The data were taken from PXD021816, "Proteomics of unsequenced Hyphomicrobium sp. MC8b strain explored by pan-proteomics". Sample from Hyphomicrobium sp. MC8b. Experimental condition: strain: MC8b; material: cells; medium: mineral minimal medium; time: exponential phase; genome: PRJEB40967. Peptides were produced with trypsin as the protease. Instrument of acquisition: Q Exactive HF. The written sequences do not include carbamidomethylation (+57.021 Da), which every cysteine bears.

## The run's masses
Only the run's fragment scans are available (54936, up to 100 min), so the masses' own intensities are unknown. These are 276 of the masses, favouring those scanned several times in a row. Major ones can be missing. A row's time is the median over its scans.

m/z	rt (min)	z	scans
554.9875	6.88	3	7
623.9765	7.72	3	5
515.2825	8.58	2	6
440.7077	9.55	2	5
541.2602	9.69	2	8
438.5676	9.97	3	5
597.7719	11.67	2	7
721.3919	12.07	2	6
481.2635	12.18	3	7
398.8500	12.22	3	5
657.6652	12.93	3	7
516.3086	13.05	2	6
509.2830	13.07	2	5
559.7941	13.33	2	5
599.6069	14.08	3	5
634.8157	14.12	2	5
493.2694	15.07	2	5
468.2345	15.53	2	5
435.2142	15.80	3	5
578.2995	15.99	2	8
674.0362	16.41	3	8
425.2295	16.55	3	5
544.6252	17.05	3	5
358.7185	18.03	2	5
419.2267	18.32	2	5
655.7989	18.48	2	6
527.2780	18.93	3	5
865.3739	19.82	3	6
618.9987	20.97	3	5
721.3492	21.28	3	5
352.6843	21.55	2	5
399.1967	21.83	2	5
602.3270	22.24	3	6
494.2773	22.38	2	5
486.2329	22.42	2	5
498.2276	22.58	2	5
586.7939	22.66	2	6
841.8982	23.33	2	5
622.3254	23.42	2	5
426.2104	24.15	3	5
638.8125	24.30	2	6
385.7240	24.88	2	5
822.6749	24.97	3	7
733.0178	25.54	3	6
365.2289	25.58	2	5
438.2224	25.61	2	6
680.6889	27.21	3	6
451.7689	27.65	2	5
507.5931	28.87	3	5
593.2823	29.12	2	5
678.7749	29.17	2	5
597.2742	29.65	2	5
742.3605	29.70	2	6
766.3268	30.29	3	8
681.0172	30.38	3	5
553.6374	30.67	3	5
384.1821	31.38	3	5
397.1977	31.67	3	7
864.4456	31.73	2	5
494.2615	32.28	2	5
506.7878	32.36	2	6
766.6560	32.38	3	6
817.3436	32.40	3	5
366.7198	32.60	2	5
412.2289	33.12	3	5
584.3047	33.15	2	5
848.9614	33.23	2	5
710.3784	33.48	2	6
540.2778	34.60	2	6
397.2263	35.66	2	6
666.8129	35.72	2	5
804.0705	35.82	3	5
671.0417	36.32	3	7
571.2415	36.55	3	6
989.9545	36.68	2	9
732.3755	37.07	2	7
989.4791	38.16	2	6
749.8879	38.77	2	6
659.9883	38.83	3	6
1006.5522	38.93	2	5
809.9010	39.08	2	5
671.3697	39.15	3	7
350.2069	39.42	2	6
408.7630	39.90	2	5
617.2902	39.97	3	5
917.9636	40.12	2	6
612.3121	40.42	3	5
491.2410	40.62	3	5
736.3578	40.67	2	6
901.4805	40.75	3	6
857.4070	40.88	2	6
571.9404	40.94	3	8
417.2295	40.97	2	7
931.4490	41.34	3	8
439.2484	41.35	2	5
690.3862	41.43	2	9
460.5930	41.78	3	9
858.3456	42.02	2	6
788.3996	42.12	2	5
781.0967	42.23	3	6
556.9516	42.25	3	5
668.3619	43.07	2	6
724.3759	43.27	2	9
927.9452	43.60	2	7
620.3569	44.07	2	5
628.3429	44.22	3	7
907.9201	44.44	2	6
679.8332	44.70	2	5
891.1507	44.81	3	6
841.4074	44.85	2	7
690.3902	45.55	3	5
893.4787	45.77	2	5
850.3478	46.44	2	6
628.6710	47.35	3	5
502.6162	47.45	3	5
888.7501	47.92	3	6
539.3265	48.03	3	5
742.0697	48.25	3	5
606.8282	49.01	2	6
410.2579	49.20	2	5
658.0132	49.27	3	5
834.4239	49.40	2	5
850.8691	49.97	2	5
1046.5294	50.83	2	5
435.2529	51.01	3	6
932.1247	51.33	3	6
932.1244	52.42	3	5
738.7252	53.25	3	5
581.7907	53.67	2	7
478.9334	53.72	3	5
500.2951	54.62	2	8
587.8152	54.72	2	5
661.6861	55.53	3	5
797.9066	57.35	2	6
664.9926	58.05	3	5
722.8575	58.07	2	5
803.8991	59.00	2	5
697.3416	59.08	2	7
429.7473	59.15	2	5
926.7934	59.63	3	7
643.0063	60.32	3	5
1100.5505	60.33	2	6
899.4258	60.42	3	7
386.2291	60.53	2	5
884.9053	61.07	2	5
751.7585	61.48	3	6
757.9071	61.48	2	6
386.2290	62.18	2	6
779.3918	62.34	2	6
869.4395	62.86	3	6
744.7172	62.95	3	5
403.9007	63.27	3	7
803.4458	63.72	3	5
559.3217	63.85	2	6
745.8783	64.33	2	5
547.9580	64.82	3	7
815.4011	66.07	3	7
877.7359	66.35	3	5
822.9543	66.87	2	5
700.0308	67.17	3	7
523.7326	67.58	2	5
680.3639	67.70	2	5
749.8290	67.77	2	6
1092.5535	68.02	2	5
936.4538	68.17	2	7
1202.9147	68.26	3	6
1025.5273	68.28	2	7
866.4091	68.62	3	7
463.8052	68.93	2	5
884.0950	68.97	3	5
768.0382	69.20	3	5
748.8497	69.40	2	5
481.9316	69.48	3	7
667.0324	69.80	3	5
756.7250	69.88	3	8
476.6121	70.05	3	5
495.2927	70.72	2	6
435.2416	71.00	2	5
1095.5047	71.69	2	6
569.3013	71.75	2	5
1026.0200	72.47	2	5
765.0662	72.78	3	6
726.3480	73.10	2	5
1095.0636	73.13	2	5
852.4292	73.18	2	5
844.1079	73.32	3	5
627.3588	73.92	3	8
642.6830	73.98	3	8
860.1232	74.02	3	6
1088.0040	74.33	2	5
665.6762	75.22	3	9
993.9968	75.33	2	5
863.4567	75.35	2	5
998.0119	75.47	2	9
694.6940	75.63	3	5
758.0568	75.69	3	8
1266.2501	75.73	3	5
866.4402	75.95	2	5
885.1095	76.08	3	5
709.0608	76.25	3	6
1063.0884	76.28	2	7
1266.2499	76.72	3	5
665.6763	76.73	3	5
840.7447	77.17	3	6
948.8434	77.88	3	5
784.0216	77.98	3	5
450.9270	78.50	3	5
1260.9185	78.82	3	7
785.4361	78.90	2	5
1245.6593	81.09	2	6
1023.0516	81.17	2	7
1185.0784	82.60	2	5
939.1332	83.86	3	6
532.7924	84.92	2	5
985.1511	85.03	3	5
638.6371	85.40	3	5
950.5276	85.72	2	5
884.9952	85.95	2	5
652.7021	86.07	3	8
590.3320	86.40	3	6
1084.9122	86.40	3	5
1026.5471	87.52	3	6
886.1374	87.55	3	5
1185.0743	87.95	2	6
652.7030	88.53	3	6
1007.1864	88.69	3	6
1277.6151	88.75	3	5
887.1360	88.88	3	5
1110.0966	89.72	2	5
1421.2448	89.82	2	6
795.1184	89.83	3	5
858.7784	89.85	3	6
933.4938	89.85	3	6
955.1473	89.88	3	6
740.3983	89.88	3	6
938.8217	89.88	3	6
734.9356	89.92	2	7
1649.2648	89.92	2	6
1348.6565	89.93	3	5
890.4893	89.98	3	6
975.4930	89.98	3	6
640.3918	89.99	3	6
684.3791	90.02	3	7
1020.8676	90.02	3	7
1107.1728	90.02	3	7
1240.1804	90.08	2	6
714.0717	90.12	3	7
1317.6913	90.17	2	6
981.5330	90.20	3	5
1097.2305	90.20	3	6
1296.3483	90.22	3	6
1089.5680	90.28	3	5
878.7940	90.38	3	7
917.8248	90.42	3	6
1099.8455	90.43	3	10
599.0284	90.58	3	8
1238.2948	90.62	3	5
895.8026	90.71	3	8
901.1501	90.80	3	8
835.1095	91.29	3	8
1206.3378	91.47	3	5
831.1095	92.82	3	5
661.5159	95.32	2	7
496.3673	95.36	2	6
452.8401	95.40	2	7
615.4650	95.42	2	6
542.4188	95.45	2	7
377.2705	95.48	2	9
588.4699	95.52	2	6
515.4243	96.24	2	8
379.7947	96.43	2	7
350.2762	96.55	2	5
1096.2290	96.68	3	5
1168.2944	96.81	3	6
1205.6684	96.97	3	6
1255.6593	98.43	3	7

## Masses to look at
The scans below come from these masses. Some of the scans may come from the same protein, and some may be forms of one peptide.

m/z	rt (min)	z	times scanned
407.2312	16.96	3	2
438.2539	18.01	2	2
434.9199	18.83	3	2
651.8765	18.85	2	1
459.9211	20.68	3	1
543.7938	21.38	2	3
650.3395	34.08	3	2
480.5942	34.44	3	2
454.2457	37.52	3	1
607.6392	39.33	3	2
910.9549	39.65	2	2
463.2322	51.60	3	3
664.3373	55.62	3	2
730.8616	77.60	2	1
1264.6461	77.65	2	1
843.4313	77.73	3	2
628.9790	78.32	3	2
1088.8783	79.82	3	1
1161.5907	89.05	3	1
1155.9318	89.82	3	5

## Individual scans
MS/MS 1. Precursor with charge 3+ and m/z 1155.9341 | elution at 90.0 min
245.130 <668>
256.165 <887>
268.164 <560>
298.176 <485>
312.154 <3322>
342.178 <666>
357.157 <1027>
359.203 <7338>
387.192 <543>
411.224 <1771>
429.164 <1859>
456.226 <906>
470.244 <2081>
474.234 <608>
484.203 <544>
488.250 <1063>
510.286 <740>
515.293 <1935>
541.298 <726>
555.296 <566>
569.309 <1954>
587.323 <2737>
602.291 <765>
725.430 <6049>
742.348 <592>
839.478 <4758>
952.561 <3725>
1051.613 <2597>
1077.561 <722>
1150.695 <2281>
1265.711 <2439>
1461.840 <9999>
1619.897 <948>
Leading candidate: GVVSMIVPSEDMPFLEDGTPVDVVLNPLGVPSR (prob. 90%)
From: DNA-directed RNA polymerase subunit beta (rpoB, N0BCF3, Hyphomicrobium denitrificans)
Fragment annotation: 245.13 (internal MI); 256.17 (b3+); 268.16 (internal PLG); 298.18 (internal TPV); 312.15 (internal PVD); 342.18 (y3-NH3+); 359.20 (y3+); 411.22 (internal PVDV); 429.16 (internal PSED); 456.23 (b5-H2O+); 474.23 (b5+); 515.29 (y5+); 569.31 (b6-H2O+); 587.32 (b6+); 725.43 (y7+); 839.48 (y8+); 952.56 (y9+); 1150.70 (y11+); 1265.71 (y12+); 1461.84 (y14+); 1619.90 (y16+)

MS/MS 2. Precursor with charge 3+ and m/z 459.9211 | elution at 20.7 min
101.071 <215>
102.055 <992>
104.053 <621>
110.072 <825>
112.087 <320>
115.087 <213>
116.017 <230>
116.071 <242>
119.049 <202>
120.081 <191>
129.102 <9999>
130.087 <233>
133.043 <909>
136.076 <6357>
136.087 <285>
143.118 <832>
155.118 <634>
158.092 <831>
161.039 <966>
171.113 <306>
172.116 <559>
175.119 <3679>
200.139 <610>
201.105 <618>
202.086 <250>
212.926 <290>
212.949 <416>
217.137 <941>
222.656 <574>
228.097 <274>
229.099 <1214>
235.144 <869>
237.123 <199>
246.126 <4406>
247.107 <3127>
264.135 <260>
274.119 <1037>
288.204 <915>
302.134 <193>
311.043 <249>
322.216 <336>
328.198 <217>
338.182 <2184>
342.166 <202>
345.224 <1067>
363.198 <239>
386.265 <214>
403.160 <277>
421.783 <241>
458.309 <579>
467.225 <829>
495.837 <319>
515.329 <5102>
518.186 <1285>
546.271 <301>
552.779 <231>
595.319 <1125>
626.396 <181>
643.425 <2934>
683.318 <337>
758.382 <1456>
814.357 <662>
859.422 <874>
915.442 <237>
Leading candidate: QYEDAKKGLGLR (prob. 99%)
From: DNA-directed RNA polymerase subunit beta (rpoB, N0BCF3, Hyphomicrobium denitrificans)
Fragment annotation: 101.07 (a1+); 102.06 (immonium E); 112.09 (immonium R-NH3); 136.08 (immonium Y); 158.09 (y1-NH3+); 175.12 (y1+); 264.14 (a2+); 274.12 (b2-H2O+); 288.20 (y2+); 322.22 (y6++); 328.20 (y3-NH3+); 345.22 (y3+); 386.27 (y7++); 403.16 (b3-H2O+); 421.78 (y8++); 458.31 (y4+); 515.33 (y5+); 518.19 (b4-H2O+); 626.40 (y6-NH3+); 643.43 (y6+)

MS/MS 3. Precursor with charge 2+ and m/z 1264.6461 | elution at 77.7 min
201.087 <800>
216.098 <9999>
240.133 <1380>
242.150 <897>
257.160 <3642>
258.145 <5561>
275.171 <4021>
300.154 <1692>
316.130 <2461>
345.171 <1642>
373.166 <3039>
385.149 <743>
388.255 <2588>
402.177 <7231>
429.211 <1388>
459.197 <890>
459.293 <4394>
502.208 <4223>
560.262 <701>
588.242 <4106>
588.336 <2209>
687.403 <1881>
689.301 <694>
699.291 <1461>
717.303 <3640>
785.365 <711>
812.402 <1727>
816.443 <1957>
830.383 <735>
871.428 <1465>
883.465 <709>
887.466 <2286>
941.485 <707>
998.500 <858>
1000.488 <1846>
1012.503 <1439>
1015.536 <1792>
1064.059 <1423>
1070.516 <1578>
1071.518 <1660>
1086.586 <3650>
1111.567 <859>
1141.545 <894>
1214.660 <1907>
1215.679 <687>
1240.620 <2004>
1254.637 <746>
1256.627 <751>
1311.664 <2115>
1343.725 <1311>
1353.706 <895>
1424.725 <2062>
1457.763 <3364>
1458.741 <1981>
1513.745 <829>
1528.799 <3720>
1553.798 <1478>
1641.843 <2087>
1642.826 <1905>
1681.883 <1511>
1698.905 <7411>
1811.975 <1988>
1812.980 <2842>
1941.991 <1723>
Leading candidate: SQWWEIGLANEKAQAEVEAIQK (prob. 99%)
From: DNA-directed RNA polymerase subunit beta (rpoB, N0BCF3, Hyphomicrobium denitrificans)
Fragment annotation: 201.09 (internal AE); 216.10 (b2+); 242.15 (internal IQ); 257.16 (y2-H2O+); 258.15 (y2-NH3+); 275.17 (y2+); 300.15 (internal EIG); 316.13 (internal WE); 345.17 (internal WW-CO); 373.17 (internal WW); 385.15 (b3-NH3+); 388.26 (y3+); 402.18 (b3+); 429.21 (internal WEI); 459.29 (y4+); 502.21 (internal WWE); 588.34 (y5+); 687.40 (y6+); 689.30 (a5+); 699.29 (b5-H2O+); 717.30 (b5+); 812.40 (b14-H2O++); 816.44 (y7+); 830.38 (b6+); 1000.49 (b8+); 1015.54 (y9+); 1064.06 (y19++); 1071.52 (b9+); 1086.59 (y10+); 1214.66 (y11+); 1343.73 (y12+); 1457.76 (y13+); 1513.75 (b13+); 1528.80 (y14+); 1681.88 (y16-NH3+); 1698.91 (y16+); 1811.98 (y17+); 1812.98 (y17+ isotope)

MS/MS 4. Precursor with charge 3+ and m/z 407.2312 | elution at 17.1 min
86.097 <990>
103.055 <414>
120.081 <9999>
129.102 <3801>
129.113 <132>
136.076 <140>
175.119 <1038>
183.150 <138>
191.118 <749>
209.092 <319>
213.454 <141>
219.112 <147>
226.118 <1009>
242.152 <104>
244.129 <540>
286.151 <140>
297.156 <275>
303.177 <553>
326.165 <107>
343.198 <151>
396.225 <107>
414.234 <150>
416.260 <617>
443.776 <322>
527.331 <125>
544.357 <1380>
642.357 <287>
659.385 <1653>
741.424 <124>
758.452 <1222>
Leading candidate: FADKVDKLQR (prob. 99%)
From: DNA-directed RNA polymerase subunit beta (rpoB, N0BCF3, Hyphomicrobium denitrificans)
Fragment annotation: 86.10 (immonium L/I); 120.08 (immonium F); 129.11 (immonium R); 175.12 (y1+); 191.12 (a2+); 219.11 (b2+); 242.15 (internal LQ); 244.13 (internal DK); 286.15 (y2-NH3+); 303.18 (y2+); 343.20 (internal DKV); 414.23 (internal ADKV); 416.26 (y3+); 443.78 (y7++); 527.33 (y4-NH3+); 544.36 (y4+); 642.36 (y5-NH3+); 659.39 (y5+); 741.42 (y6-NH3+); 758.45 (y6+)

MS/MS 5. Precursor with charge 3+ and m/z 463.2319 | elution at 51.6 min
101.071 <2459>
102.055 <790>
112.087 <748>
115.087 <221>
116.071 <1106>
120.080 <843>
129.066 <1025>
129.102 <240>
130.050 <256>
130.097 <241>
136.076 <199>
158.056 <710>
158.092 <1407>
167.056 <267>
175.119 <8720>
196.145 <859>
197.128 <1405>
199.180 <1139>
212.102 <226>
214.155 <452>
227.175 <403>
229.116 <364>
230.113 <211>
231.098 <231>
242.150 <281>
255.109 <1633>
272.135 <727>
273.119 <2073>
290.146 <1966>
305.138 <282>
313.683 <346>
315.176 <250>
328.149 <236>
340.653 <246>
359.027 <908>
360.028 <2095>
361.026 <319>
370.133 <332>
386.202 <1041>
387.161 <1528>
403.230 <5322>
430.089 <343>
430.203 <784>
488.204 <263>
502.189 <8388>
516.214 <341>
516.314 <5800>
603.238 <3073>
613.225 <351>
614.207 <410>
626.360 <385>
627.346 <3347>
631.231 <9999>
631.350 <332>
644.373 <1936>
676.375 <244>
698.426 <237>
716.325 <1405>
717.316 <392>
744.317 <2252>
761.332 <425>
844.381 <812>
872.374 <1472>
Leading candidate: DRDDELQILDR (prob. 99%)
From: DNA-directed RNA polymerase subunit beta (rpoB, N0BCF3, Hyphomicrobium denitrificans)
Fragment annotation: 101.07 (immonium Q); 102.06 (immonium E); 112.09 (immonium R-NH3); 158.09 (y1-NH3+); 175.12 (y1+); 199.18 (internal IL-CO); 214.16 (internal LQ-CO); 227.18 (internal IL); 229.12 (internal LD); 242.15 (internal LQ); 255.11 (b2-NH3+); 272.14 (b2+); 273.12 (y2-NH3+); 290.15 (y2+); 313.68 (y5-H2O++); 370.13 (b3-NH3+); 386.20 (y3-NH3+); 387.16 (b3+); 403.23 (y3+); 502.19 (b4+); 516.31 (y4+); 603.24 (a5+); 613.23 (b5-H2O+); 614.21 (b5-NH3+); 626.36 (y5-H2O+); 627.35 (y5-NH3+); 631.23 (b5+); 644.37 (y5+); 716.33 (a6+); 744.32 (b6+); 844.38 (a7+); 872.37 (b7+)

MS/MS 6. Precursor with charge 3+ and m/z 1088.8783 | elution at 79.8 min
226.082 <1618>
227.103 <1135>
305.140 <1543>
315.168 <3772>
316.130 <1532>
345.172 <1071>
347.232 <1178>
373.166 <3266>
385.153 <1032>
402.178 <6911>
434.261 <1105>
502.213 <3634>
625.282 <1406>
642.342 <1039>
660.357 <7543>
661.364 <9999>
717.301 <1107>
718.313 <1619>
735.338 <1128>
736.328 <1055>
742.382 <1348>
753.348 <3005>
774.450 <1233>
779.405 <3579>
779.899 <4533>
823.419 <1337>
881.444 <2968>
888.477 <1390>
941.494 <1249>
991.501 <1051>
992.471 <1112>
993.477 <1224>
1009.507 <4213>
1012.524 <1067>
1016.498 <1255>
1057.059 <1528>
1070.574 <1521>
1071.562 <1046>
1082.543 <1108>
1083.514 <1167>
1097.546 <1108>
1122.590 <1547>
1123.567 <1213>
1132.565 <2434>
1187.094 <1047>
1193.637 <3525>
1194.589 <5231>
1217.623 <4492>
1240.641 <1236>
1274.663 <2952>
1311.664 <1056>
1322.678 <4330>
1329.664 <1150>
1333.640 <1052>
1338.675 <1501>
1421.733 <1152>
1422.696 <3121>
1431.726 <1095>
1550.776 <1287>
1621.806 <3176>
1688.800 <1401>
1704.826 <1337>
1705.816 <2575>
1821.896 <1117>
Leading candidate: SQWWEIGLANEKAQ(deam)AEVEAIQKQYEDAK at M+1 (prob. 50%) / SQWWEIGLAN(deam)EKAQAEVEAIQKQYEDAK at M+1 (prob. 40%)
From: DNA-directed RNA polymerase subunit beta (rpoB, N0BCF3, Hyphomicrobium denitrificans)
Fragment annotation (best match): 315.17 (y3-H2O+); 316.13 (internal WE); 345.17 (internal WW-CO); 373.17 (internal WW); 385.15 (b3-NH3+); 402.18 (b3+); 502.21 (internal WWE); 625.28 (y5+); 717.30 (b5+); 735.34 (y6-H2O+); 736.33 (y6-NH3+); 753.35 (y6+); 881.44 (y7+); 991.50 (y8-H2O+); 992.47 (y8-NH3+); 993.48 (y8-NH3+ isotope); 1009.51 (y8+); 1082.54 (precursor-H2O+++); 1122.59 (y9+); 1123.57 (y20-H2O++); 1132.57 (y20++); 1193.64 (y10+); 1217.62 (y22++); 1311.66 (b23-NH3++); 1322.68 (y11+); 1329.66 (y24-H2O++); 1338.68 (y24++); 1421.73 (y12+); 1422.70 (y25-H2O++); 1431.73 (y25++); 1550.78 (y13+); 1621.81 (y14+); 1821.90 (y16+)

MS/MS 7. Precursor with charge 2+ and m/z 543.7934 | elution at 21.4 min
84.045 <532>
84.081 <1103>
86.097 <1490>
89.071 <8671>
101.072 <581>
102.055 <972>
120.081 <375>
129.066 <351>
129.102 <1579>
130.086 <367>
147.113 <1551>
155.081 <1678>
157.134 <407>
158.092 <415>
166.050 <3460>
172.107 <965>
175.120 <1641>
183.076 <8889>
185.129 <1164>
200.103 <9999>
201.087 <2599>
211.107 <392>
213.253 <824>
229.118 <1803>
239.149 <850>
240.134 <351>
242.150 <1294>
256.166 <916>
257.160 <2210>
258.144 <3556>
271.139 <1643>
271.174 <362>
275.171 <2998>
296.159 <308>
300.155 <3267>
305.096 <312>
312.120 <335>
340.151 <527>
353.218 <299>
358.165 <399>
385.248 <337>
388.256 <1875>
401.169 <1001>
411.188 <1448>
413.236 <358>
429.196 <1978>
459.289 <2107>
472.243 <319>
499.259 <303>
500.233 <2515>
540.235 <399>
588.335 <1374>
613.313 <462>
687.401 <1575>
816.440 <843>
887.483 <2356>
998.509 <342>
Compared with scan 3, the neutral mass is about 1441.71 Da lighter. Shared peaks include scan 3's y2+, y3+, y4+, y5+, y6+ and y7+.
Leading candidate: AQAEVEAIQK (prob. 99%)
From: DNA-directed RNA polymerase subunit beta (rpoB, N0BCF3, Hyphomicrobium denitrificans)
Fragment annotation: 84.05 (immonium E-H2O); 84.08 (immonium K-NH3); 86.10 (immonium L/I); 101.07 (immonium Q); 102.06 (immonium E); 129.10 (y1-H2O+); 130.09 (y1-NH3+); 147.11 (y1+); 157.13 (internal AI-CO); 172.11 (a2+); 183.08 (b2-NH3+); 185.13 (internal AI); 200.10 (b2+); 201.09 (internal AE); 211.11 (internal EV-H2O); 229.12 (internal EV); 242.15 (internal IQ); 257.16 (y2-H2O+); 258.14 (y2-NH3+); 271.14 (b3+); 275.17 (y2+); 300.16 (internal AEV); 388.26 (y3+); 413.24 (internal VEAI); 429.20 (internal AEVE); 459.29 (y4+); 588.34 (y5+); 687.40 (y6+); 816.44 (y7+); 887.48 (y8+); 998.51 (y9-NH3+)

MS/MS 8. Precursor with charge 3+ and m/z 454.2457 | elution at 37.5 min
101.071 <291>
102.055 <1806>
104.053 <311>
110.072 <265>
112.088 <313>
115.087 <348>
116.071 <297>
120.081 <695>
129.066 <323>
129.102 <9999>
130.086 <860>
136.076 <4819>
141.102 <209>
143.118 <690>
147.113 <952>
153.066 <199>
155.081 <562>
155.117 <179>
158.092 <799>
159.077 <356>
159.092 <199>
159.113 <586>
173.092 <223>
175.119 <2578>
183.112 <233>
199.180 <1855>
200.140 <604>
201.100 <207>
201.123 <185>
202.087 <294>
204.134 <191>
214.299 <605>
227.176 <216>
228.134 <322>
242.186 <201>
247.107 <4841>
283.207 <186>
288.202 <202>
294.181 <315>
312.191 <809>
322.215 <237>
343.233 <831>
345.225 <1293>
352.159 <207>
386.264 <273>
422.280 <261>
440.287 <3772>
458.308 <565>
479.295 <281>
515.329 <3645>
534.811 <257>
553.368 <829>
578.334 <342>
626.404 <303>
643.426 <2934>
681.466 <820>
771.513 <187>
Against scan 2, the neutral mass is about 17.03 Da lighter. The peaks in common include scan 2's y1+, y2+, y3+, y4+, y5+, y6+, y6++ and y7++.
Leading candidate: (pyro)-QYEDAKKGLGLR (prob. 99%)
From: DNA-directed RNA polymerase subunit beta (rpoB, N0BCF3, Hyphomicrobium denitrificans)
Fragment annotation: 101.07 (immonium Q); 102.06 (immonium E); 112.09 (immonium R-NH3); 136.08 (immonium Y); 158.09 (y1-NH3+); 175.12 (y1+); 200.14 (internal AK); 228.13 (internal GLG); 247.11 (a2+); 288.20 (y2+); 322.22 (y6++); 345.23 (y3+); 386.26 (y7++); 458.31 (y4+); 479.30 (y9++); 515.33 (y5+); 534.81 (y10-H2O++); 626.40 (y6-NH3+); 643.43 (y6+); 771.51 (y7+)

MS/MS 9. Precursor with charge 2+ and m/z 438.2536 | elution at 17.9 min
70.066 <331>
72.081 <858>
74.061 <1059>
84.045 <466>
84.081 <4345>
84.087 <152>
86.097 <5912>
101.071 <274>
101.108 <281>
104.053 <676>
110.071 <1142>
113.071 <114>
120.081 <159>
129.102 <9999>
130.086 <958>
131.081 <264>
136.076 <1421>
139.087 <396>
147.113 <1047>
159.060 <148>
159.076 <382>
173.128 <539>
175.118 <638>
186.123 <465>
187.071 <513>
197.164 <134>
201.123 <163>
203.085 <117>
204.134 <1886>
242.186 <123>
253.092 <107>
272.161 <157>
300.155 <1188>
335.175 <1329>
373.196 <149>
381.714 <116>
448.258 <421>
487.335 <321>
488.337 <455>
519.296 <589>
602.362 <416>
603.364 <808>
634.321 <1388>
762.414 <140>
Leading candidate: LKDALMGK (prob. 99%)
From: DNA-directed RNA polymerase subunit beta (rpoB, N0BCF3, Hyphomicrobium denitrificans)
Fragment annotation: 84.08 (immonium K-NH3); 86.10 (immonium L/I); 101.11 (immonium K); 104.05 (immonium M); 129.10 (y1-H2O+); 130.09 (y1-NH3+); 147.11 (y1+); 186.12 (y2-H2O+); 204.13 (y2+); 242.19 (b2+); 300.16 (internal DAL); 335.18 (y3+); 373.20 (y7-NH3++); 381.71 (y7++); 448.26 (y4+); 519.30 (y5+); 634.32 (y6+); 762.41 (y7+)

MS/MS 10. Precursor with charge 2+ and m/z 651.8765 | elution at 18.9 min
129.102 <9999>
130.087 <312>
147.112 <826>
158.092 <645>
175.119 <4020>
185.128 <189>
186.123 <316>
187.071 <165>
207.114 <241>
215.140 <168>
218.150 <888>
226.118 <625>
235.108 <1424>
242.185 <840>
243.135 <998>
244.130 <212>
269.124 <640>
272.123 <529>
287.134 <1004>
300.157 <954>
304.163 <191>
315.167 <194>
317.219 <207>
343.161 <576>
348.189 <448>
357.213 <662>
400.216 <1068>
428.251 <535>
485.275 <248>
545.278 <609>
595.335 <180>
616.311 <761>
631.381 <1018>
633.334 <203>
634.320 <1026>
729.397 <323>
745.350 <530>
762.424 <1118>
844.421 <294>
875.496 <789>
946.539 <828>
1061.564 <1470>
Compared with scan 9, the neutral mass is about 427.25 Da heavier. Recurring here: scan 9's b2+ and y1+. Moved by the same mass: scan 9's y2+ to 631.38 (y6+ here), y3+ to 762.42 (y7+ here), y4+ to 875.50 (y8+ here), y5+ to 946.54 (y9+ here), y6+ to 1061.56 (y10+ here).
Leading candidate: LKDALMGKEVAK (prob. 99%)
From: DNA-directed RNA polymerase subunit beta (rpoB, N0BCF3, Hyphomicrobium denitrificans)
Fragment annotation: 129.10 (y1-H2O+); 130.09 (y1-NH3+); 147.11 (y1+); 218.15 (y2+); 242.19 (b2+); 300.16 (internal DAL); 315.17 (internal KDA); 317.22 (y3+); 357.21 (b3+); 428.25 (b4+); 595.34 (y11++); 631.38 (y6+); 729.40 (b7+); 762.42 (y7+); 875.50 (y8+); 946.54 (y9+); 1061.56 (y10+)

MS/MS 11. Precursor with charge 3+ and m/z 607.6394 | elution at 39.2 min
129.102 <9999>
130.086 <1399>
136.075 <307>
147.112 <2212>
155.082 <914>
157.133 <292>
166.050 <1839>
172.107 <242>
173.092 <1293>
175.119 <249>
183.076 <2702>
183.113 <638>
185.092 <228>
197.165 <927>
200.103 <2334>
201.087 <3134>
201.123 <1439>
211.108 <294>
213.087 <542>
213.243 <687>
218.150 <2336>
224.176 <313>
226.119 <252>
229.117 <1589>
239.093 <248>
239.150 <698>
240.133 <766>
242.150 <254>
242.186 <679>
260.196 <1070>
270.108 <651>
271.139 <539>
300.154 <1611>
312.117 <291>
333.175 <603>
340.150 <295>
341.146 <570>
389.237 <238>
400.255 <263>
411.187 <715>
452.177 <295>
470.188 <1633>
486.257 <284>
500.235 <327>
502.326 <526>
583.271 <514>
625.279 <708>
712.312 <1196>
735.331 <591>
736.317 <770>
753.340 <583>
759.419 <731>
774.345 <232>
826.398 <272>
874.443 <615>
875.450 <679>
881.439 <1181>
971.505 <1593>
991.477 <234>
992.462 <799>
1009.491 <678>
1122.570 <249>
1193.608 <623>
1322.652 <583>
Compared with scan 7, the neutral mass is about 734.32 Da heavier. Shared peaks include that scan's b2+, b3+ and y1+. Shifted by that mass: scan 7's y2+ to 1009.49 (y8+ here), y3+ to 1122.57 (y9+ here), y4+ to 1193.61 (y10+ here), y5+ to 1322.65 (y11+ here).
Leading candidate: AQAEVEAIQKQYEDAK (prob. 99%)
From: DNA-directed RNA polymerase subunit beta (rpoB, N0BCF3, Hyphomicrobium denitrificans)
Fragment annotation: 129.10 (y1-H2O+); 130.09 (y1-NH3+); 136.08 (immonium Y); 147.11 (y1+); 172.11 (a2+); 183.08 (b2-NH3+); 200.10 (b2+); 201.12 (y2-NH3+); 218.15 (y2+); 271.14 (b3+); 300.15 (internal AEV); 333.18 (y3+); 625.28 (y5+); 735.33 (y6-H2O+); 736.32 (y6-NH3+); 753.34 (y6+); 881.44 (y7+); 991.48 (y8-H2O+); 992.46 (y8-NH3+); 1009.49 (y8+); 1122.57 (y9+); 1193.61 (y10+); 1322.65 (y11+)

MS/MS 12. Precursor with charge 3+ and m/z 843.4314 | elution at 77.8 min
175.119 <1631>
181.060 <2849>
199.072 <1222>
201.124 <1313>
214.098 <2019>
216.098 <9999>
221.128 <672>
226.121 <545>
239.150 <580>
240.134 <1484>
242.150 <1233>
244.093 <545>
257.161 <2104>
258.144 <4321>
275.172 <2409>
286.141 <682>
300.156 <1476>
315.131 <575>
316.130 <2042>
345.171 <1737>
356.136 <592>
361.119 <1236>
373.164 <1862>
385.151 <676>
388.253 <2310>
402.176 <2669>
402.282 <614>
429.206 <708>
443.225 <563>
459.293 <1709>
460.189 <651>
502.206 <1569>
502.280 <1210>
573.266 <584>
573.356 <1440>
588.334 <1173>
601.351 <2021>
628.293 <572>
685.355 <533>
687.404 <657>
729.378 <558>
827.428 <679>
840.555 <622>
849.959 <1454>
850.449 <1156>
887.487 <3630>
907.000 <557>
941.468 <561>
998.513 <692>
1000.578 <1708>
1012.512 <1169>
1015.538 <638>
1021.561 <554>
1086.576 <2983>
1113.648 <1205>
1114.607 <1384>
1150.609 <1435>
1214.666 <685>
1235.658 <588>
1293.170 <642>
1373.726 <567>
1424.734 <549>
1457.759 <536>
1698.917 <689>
Same neutral mass as scan 3, in a different charge state and at about the same time. The peaks in common include that scan's y4+, y5+, y6+, y9+, y10+, y11+, y13+ and y16+.
Leading candidate: SQWWEIGLANEKAQAEVEAIQK (prob. 99%)
From: DNA-directed RNA polymerase subunit beta (rpoB, N0BCF3, Hyphomicrobium denitrificans)
Fragment annotation: 199.07 (b2-NH3+); 216.10 (b2+); 242.15 (internal IQ); 244.09 (internal NE); 257.16 (y2-H2O+); 258.14 (y2-NH3+); 275.17 (y2+); 300.16 (internal EIG); 315.13 (internal ANE); 316.13 (internal WE); 345.17 (internal WW-CO); 373.16 (internal WW); 385.15 (b3-NH3+); 388.25 (y3+); 402.18 (b3+); 443.23 (internal ANEK); 459.29 (y4+); 502.21 (internal WWE); 588.33 (y5+); 687.40 (y6+); 729.38 (y13++); 849.96 (y16++); 887.49 (y8+); 998.51 (y9-NH3+); 1015.54 (y9+); 1086.58 (y10+); 1214.67 (y11+); 1457.76 (y13+); 1698.92 (y16+)

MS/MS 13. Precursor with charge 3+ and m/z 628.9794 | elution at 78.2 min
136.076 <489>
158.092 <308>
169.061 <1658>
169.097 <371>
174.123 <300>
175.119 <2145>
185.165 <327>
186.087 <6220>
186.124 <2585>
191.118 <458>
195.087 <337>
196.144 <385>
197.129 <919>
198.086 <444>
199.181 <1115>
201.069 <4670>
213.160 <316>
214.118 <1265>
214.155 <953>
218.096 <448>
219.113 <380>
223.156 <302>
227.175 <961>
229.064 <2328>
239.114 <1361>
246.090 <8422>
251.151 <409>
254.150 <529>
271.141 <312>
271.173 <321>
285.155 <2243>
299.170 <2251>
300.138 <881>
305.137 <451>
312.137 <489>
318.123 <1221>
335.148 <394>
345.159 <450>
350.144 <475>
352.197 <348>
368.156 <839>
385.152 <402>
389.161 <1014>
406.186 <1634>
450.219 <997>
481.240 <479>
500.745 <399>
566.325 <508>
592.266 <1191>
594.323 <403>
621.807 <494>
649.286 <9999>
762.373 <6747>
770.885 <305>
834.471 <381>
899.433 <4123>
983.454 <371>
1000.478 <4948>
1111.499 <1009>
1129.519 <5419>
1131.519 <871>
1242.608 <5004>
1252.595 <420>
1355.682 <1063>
Leading candidate: MNVGQILETHLGWACR (prob. 99%)
From: DNA-directed RNA polymerase subunit beta (rpoB, N0BCF3, Hyphomicrobium denitrificans)
Fragment annotation: 158.09 (y1-NH3+); 175.12 (y1+); 186.09 (internal GQ); 186.12 (internal NV-CO); 199.18 (internal IL-CO); 214.12 (internal NV); 218.10 (a2+); 223.16 (internal HL-CO); 227.18 (internal IL); 229.06 (b2-NH3+); 239.11 (internal TH); 246.09 (b2+); 251.15 (internal HL); 271.14 (internal NVG); 285.16 (internal VGQ); 299.17 (internal GQI); 318.12 (y2-NH3+); 335.15 (y2+); 345.16 (b3+); 350.14 (internal ETH-H2O); 352.20 (internal THL); 368.16 (internal ETH); 385.15 (b4-NH3+); 389.16 (y3-NH3+); 406.19 (y3+); 450.22 (y7++); 481.24 (internal LETH); 500.75 (y8++); 592.27 (y4+); 621.81 (y10++); 649.29 (y5+); 762.37 (y6+); 770.89 (y13++); 899.43 (y7+); 983.45 (y8-NH3+); 1000.48 (y8+); 1111.50 (y9-H2O+); 1129.52 (y9+); 1242.61 (y10+); 1355.68 (y11+)

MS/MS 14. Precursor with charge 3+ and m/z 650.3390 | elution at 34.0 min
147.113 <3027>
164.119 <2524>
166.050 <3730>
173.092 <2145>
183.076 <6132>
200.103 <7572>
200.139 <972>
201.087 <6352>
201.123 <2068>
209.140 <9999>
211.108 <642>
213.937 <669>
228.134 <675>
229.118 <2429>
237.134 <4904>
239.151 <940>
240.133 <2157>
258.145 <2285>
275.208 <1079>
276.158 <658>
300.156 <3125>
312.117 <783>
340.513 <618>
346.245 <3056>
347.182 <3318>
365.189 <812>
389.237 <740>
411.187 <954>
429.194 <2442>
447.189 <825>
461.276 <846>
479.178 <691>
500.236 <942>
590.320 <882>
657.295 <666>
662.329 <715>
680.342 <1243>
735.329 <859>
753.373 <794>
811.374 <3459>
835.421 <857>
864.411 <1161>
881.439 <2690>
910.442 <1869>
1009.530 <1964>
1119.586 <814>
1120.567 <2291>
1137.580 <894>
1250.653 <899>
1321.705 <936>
Compared with scan 11, this peptide measures about 128.10 Da heavier. The peaks in common include that scan's b2+ and y1+. Shifted by that mass: scan 11's y2+ to 346.25 (y3+ here), y3+ to 461.28 (y4+ here), y5+ to 753.37 (y6+ here), y6+ to 881.44 (y7+ here), y7+ to 1009.53 (y8+ here).
Leading candidate: AQAEVEAIQKQYEDAKK (prob. 99%)
From: DNA-directed RNA polymerase subunit beta (rpoB, N0BCF3, Hyphomicrobium denitrificans)
Fragment annotation: 147.11 (y1+); 183.08 (b2-NH3+); 200.10 (b2+); 275.21 (y2+); 300.16 (internal AEV); 346.25 (y3+); 429.19 (internal AEVE); 461.28 (y4+); 479.18 (internal YEDA); 590.32 (y5+); 680.34 (b12++); 753.37 (y6+); 864.41 (y7-NH3+); 881.44 (y7+); 1009.53 (y8+); 1119.59 (y9-H2O+); 1120.57 (y9-NH3+); 1137.58 (y9+); 1250.65 (y10+); 1321.71 (y11+)
Further peaks fit a co-eluting peptide: HVQVSEMVIEK (2+), giving 237.13 (b2+); 389.24 (y3+); 811.37 (b7+); 835.42 (y7+); 910.44 (b8+)

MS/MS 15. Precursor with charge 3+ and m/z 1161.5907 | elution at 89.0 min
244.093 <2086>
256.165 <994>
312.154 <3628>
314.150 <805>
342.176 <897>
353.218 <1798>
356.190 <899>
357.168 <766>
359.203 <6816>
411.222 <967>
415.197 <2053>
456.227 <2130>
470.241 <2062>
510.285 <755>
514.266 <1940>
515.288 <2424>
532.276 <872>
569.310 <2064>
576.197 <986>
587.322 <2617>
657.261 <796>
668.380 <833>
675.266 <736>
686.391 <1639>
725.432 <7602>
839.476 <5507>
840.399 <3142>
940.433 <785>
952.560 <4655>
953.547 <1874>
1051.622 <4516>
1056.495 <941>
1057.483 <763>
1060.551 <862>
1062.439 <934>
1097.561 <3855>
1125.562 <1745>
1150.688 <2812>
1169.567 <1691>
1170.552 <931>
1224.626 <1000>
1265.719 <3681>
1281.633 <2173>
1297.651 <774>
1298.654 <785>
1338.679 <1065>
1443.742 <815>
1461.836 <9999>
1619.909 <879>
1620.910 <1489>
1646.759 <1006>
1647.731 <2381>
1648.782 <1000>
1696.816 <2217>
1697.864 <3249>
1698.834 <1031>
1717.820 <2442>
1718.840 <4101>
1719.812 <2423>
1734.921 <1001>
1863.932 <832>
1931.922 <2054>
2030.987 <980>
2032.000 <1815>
Leading candidate: GVVSMIVPSEDM(ox)PFLEDGTPVDVVLNPLGVPSR at M+1 (prob. 70%) / GVVSMIVP(ox)SEDMPFLEDGTPVDVVLNPLGVPSR at M+1 (prob. 15%) / GVVSMIVPSEDMP(ox)FLEDGTPVDVVLNPLGVPSR at M+1 (prob. 5%)
The doubt is over which residue is modified.
From: DNA-directed RNA polymerase subunit beta (rpoB, N0BCF3, Hyphomicrobium denitrificans)
Fragment annotation (best match): 256.17 (b3+); 312.15 (internal PVD); 342.18 (y3-NH3+); 359.20 (y3+); 411.22 (internal PVDV); 456.23 (b5-H2O+); 515.29 (y5+); 569.31 (b6-H2O+); 576.20 (internal PSEDM(ox)); 587.32 (b6+); 668.38 (b7-H2O+); 686.39 (b7+); 725.43 (y7+); 839.48 (y8+); 952.56 (y9+); 1051.62 (y10+); 1150.69 (y11+); 1265.72 (y12+); 1297.65 (y24-H2O++); 1461.84 (y14+); 1619.91 (y16+); 1620.91 (y16+ isotope); 1734.92 (y17+)

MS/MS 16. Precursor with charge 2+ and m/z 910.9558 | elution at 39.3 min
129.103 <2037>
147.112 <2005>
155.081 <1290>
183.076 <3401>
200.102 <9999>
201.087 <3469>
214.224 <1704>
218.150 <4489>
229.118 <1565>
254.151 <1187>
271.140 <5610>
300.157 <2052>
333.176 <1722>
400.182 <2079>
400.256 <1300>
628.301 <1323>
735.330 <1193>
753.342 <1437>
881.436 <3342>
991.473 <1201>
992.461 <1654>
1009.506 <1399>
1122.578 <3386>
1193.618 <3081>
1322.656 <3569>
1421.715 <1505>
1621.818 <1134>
The same neutral mass as scan 11, at another charge and at about the same time. Recurring here: that scan's y2+, y3+, y6+, y7+, y8+, y9+, y10+ and y11+.
Leading candidate: AQAEVEAIQKQYEDAK (prob. 99%)
From: DNA-directed RNA polymerase subunit beta (rpoB, N0BCF3, Hyphomicrobium denitrificans)
Fragment annotation: 129.10 (y1-H2O+); 147.11 (y1+); 183.08 (b2-NH3+); 200.10 (b2+); 201.09 (internal AE); 218.15 (y2+); 229.12 (internal EV); 271.14 (b3+); 300.16 (internal AEV); 333.18 (y3+); 400.18 (b4+); 628.30 (b6+); 735.33 (y6-H2O+); 753.34 (y6+); 881.44 (y7+); 991.47 (y8-H2O+); 992.46 (y8-NH3+); 1009.51 (y8+); 1122.58 (y9+); 1193.62 (y10+); 1322.66 (y11+); 1421.72 (y12+); 1621.82 (y14+)

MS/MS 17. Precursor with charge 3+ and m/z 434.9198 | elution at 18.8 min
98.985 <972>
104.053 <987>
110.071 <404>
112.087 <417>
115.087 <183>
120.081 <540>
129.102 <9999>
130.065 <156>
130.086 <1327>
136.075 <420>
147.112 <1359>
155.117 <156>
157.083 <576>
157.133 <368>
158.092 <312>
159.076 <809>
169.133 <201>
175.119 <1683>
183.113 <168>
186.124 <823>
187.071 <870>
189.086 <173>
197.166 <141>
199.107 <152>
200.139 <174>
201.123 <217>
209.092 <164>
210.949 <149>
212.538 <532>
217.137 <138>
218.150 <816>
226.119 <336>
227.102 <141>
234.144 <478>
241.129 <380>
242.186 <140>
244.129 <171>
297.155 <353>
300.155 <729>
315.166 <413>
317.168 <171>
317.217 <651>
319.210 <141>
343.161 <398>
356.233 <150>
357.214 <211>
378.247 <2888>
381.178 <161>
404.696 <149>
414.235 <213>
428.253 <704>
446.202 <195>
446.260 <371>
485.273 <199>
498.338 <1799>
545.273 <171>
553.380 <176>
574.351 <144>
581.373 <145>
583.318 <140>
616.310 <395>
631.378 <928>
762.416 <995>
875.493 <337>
Same neutral mass as scan 10, at another charge and at about the same time. Shared peaks include scan 10's b3+, b4+, y1+, y2+, y3+, y6+, y7+ and y8+.
Leading candidate: LKDALMGKEVAK (prob. 99%)
From: DNA-directed RNA polymerase subunit beta (rpoB, N0BCF3, Hyphomicrobium denitrificans)
Fragment annotation: 104.05 (immonium M); 129.10 (y1-H2O+); 130.09 (y1-NH3+); 147.11 (y1+); 200.14 (y2-H2O+); 201.12 (y2-NH3+); 218.15 (y2+); 242.19 (b2+); 300.16 (internal DAL); 315.17 (internal KDA); 317.22 (y3+); 357.21 (b3+); 414.24 (internal GKEV); 428.25 (b4+); 446.26 (y4+); 574.35 (y5+); 631.38 (y6+); 762.42 (y7+); 875.49 (y8+)

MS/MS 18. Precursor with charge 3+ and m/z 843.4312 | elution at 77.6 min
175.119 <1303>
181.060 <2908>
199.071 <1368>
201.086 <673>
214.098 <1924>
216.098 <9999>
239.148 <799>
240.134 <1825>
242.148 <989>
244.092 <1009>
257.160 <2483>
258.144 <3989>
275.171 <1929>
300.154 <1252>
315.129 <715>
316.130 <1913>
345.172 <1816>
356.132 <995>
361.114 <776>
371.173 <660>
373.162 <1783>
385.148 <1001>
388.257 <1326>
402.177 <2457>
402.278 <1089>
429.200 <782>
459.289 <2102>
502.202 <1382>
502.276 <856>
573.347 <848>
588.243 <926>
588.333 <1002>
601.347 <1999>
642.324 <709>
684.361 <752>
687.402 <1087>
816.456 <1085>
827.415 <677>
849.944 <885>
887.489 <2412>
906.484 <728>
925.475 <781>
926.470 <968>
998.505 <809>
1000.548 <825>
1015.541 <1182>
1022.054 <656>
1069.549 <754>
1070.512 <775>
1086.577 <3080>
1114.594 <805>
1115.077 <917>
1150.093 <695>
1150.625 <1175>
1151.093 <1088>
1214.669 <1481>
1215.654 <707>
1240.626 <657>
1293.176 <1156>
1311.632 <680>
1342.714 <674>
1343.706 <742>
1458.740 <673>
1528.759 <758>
The same precursor as scan 12 and at about the same time. Shared peaks include scan 12's y4+, y5+, y6+, y8+, y9+, y10+, y11+ and y16++.
Leading candidate: SQWWEIGLANEKAQAEVEAIQK (prob. 99%)
From: DNA-directed RNA polymerase subunit beta (rpoB, N0BCF3, Hyphomicrobium denitrificans)
Fragment annotation: 199.07 (b2-NH3+); 201.09 (internal AE); 216.10 (b2+); 242.15 (internal IQ); 244.09 (internal NE); 257.16 (y2-H2O+); 258.14 (y2-NH3+); 275.17 (y2+); 300.15 (internal EIG); 315.13 (internal ANE); 316.13 (internal WE); 385.15 (b3-NH3+); 388.26 (y3+); 402.18 (b3+); 429.20 (internal AEVE); 459.29 (y4+); 588.33 (y5+); 687.40 (y6+); 816.46 (y7+); 849.94 (y16++); 887.49 (y8+); 906.48 (y17++); 998.51 (y9-NH3+); 1015.54 (y9+); 1069.55 (y10-NH3+); 1086.58 (y10+); 1214.67 (y11+); 1343.71 (y12+)

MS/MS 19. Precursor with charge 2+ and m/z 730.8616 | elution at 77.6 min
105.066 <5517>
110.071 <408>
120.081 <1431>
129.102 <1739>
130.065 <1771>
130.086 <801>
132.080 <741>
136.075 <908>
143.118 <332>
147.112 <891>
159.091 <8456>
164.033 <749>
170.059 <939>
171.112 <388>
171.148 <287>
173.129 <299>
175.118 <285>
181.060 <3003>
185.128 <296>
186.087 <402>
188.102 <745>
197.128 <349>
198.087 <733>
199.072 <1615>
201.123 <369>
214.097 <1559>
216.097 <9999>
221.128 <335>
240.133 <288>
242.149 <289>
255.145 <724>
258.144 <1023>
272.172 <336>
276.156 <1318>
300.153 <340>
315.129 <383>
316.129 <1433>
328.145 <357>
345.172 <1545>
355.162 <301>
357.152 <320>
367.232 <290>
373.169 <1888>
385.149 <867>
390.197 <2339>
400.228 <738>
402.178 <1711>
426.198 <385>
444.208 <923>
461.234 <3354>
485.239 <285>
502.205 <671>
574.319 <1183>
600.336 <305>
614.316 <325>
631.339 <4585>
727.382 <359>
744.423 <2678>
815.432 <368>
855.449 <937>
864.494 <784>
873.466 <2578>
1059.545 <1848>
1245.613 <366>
Against scan 12, this peptide measures about 1067.56 Da lighter. Recurring here: scan 12's b2+ and b3+. Shifted by that mass: that scan's y13+ to 390.20 (y3+ here), y16+ to 631.34 (y6+ here).
Leading candidate: SQWWEIGLANEK (prob. 99%)
From: DNA-directed RNA polymerase subunit beta (rpoB, N0BCF3, Hyphomicrobium denitrificans)
Fragment annotation: 129.10 (y1-H2O+); 130.09 (y1-NH3+); 143.12 (internal IG-CO); 147.11 (y1+); 159.09 (immonium W); 171.11 (internal IG); 185.13 (internal LA); 186.09 (internal AN); 188.10 (a2+); 198.09 (b2-H2O+); 199.07 (b2-NH3+); 216.10 (b2+); 242.15 (internal GLA); 258.14 (y2-H2O+); 276.16 (y2+); 300.15 (internal EIG); 315.13 (internal ANE); 316.13 (internal WE); 373.17 (y3-NH3+); 385.15 (b3-NH3+); 390.20 (y3+); 402.18 (b3+); 444.21 (y4-NH3+); 461.23 (y4+); 502.21 (internal WWE); 574.32 (y5+); 614.32 (y6-NH3+); 631.34 (y6+); 744.42 (y7+); 855.45 (y8-H2O+); 873.47 (y8+); 1059.55 (y9+); 1245.61 (y10+)

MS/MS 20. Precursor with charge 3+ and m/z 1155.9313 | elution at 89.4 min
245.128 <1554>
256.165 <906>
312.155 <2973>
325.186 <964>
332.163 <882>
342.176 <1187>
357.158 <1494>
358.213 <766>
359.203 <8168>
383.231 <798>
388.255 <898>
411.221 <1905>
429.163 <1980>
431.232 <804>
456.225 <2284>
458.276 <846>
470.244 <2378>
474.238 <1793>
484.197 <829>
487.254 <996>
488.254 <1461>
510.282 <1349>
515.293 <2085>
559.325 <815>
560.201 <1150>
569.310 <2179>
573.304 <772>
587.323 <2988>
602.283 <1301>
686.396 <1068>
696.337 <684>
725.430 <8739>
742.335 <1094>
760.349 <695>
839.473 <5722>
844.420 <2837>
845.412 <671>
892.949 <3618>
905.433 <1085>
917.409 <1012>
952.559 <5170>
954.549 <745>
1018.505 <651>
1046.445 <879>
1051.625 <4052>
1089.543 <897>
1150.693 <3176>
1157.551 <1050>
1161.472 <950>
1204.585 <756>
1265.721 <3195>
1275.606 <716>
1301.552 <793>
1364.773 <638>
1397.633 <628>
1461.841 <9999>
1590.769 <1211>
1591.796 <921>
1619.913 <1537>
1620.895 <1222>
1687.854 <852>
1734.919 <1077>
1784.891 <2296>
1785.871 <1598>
The same precursor as scan 1. Recurring here: that scan's y5+, y7+, y8+, y9+, y11+, y12+, y14+ and y16+.
Leading candidate: GVVSMIVPSEDMPFLEDGTPVDVVLNPLGVPSR (prob. 99%)
From: DNA-directed RNA polymerase subunit beta (rpoB, N0BCF3, Hyphomicrobium denitrificans)
Fragment annotation: 245.13 (internal PF); 256.17 (b3+); 312.16 (internal PVD); 325.19 (b4-H2O+); 332.16 (internal SMI); 342.18 (y3-NH3+); 358.21 (internal PFL); 359.20 (y3+); 411.22 (internal PVDV); 429.16 (internal PSED); 431.23 (internal VSMI); 456.23 (b5-H2O+); 458.28 (y4+); 474.24 (b5+); 487.25 (internal PFLE); 515.29 (y5+); 559.33 (a6+); 560.20 (internal PSEDM); 569.31 (b6-H2O+); 587.32 (b6+); 602.28 (internal PFLED); 686.40 (b7+); 725.43 (y7+); 839.47 (y8+); 952.56 (y9+); 1051.63 (y10+); 1150.69 (y11+); 1265.72 (y12+); 1461.84 (y14+); 1619.91 (y16+)

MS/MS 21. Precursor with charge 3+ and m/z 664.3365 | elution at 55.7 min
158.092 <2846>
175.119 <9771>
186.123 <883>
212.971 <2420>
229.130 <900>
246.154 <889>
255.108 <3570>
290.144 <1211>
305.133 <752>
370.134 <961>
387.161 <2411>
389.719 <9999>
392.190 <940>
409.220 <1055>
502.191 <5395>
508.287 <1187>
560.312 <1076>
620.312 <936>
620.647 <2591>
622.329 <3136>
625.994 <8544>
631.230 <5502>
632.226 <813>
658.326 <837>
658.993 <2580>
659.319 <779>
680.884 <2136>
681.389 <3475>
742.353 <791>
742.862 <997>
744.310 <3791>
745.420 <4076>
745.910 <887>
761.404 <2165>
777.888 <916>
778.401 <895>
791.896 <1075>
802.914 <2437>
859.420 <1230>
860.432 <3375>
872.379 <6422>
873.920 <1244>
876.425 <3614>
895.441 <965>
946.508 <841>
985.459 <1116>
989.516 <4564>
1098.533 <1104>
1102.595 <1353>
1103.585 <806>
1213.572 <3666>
Against scan 5, this peptide measures about 603.31 Da heavier. Shared peaks include scan 5's b3+, b4+, b5+, b6+, b7+ and y1+.
Leading candidate: DRDDELQILDRNVYAR (prob. 99%)
From: DNA-directed RNA polymerase subunit beta (rpoB, N0BCF3, Hyphomicrobium denitrificans)
Fragment annotation: 158.09 (y1-NH3+); 175.12 (y1+); 229.13 (y2-NH3+); 246.15 (y2+); 255.11 (b2-NH3+); 370.13 (b3-NH3+); 387.16 (b3+); 389.72 (y6++); 392.19 (y3-NH3+); 409.22 (y3+); 502.19 (b4+); 508.29 (y4+); 560.31 (y9++); 622.33 (y5+); 625.99 (y15+++); 631.23 (b5+); 658.33 (precursor-H2O+++); 680.88 (y11++); 681.39 (y11++ isotope); 742.35 (b12++); 744.31 (b6+); 745.42 (y12++); 761.40 (y6-NH3+); 791.90 (b13++); 802.91 (y13++); 860.43 (y14++); 872.38 (b7+); 876.43 (y7-NH3+); 985.46 (b8+); 989.52 (y8-NH3+); 1098.53 (b9+); 1102.60 (y9-NH3+); 1213.57 (b10+)

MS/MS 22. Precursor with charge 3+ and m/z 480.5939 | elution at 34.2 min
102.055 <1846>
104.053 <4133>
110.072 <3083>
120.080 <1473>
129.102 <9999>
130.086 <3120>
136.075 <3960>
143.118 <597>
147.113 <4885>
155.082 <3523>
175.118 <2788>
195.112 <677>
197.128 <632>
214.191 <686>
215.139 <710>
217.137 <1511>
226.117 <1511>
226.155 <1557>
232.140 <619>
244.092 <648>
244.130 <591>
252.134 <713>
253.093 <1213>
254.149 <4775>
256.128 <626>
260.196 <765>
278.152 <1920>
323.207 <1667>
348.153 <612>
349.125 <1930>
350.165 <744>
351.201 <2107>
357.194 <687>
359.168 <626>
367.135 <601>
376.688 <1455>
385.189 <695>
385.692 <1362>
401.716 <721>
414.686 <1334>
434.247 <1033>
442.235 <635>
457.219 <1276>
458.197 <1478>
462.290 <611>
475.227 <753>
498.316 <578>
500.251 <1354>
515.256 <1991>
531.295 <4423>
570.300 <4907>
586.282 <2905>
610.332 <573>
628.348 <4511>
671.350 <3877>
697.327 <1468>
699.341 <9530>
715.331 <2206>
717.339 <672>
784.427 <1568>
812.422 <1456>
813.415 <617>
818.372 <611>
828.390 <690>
Leading candidate: LQRGDELPPGVMK (prob. 99%)
From: DNA-directed RNA polymerase subunit beta (rpoB, N0BCF3, Hyphomicrobium denitrificans)
Fragment annotation: 102.06 (immonium E); 104.05 (immonium M); 129.10 (y1-H2O+); 130.09 (y1-NH3+); 147.11 (y1+); 252.13 (internal PPG); 254.15 (internal PGV); 278.15 (y2+); 351.20 (internal PPGV); 385.19 (internal PGVM); 434.25 (y4+); 458.20 (internal RGDE); 531.30 (y5+); 570.30 (b5+); 628.35 (y6+); 671.35 (a6+); 699.34 (b6+); 784.43 (a7+); 812.42 (b7+)

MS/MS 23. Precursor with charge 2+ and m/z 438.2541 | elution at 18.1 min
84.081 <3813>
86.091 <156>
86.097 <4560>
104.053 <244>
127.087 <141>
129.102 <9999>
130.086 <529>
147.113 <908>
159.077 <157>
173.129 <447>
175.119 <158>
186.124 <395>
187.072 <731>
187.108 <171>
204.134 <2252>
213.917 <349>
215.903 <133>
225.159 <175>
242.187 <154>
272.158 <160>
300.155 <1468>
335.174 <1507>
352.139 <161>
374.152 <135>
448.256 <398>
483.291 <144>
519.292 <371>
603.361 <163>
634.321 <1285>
The same precursor as scan 9 and at about the same time. Recurring here: that scan's b2+, y1+, y2+, y3+, y4+, y5+ and y6+.
Leading candidate: LKDALMGK (prob. 98%)
From: DNA-directed RNA polymerase subunit beta (rpoB, N0BCF3, Hyphomicrobium denitrificans)
Fragment annotation: 84.08 (immonium K-NH3); 86.10 (immonium L/I); 104.05 (immonium M); 129.10 (y1-H2O+); 130.09 (y1-NH3+); 147.11 (y1+); 159.08 (internal DA-CO); 186.12 (y2-H2O+); 187.07 (internal DA); 187.11 (y2-NH3+); 204.13 (y2+); 225.16 (b2-NH3+); 242.19 (b2+); 300.16 (internal DAL); 335.17 (y3+); 448.26 (y4+); 519.29 (y5+); 634.32 (y6+)

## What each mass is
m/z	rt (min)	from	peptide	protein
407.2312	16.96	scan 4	FADKVDKLQR	rpoB
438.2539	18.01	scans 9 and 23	LKDALMGK	rpoB
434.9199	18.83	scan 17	LKDALMGKEVAK	rpoB
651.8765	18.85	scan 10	LKDALMGKEVAK	rpoB
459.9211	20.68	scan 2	QYEDAKKGLGLR	rpoB
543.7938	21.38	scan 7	AQAEVEAIQK	rpoB
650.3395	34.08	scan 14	AQAEVEAIQKQYEDAKK	rpoB
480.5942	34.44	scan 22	LQRGDELPPGVMK	rpoB
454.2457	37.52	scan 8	(pyro)-QYEDAKKGLGLR	rpoB
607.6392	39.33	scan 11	AQAEVEAIQKQYEDAK	rpoB
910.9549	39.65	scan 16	AQAEVEAIQKQYEDAK	rpoB
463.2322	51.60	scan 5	DRDDELQILDR	rpoB
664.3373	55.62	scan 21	DRDDELQILDRNVYAR	rpoB
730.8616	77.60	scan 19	SQWWEIGLANEK	rpoB
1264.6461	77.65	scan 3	SQWWEIGLANEKAQAEVEAIQK	rpoB
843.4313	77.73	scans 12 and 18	SQWWEIGLANEKAQAEVEAIQK	rpoB
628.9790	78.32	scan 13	MNVGQILETHLGWACR	rpoB
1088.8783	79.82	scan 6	SQWWEIGLANEKAQ(deam)AEVEAIQKQYEDAK at M+1 (uncertain)	rpoB
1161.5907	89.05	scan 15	GVVSMIVPSEDM(ox)PFLEDGTPVDVVLNPLGVPSR at M+1 (site uncertain)	rpoB
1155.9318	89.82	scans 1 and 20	GVVSMIVPSEDMPFLEDGTPVDVVLNPLGVPSR	rpoB

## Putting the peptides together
- Scans 1, 2, 3, 4, 5, 6, 7, 8, 9, 10, 11, 12, 13, 14, 15, 16, 17, 18, 19, 20, 21, 22 and 23: 15 peptides of DNA-directed RNA polymerase subunit beta (rpoB, N0BCF3, Hyphomicrobium denitrificans). These scans cover residues 967-994, 1016-1069 and 1095-1143 of its 1383 residues.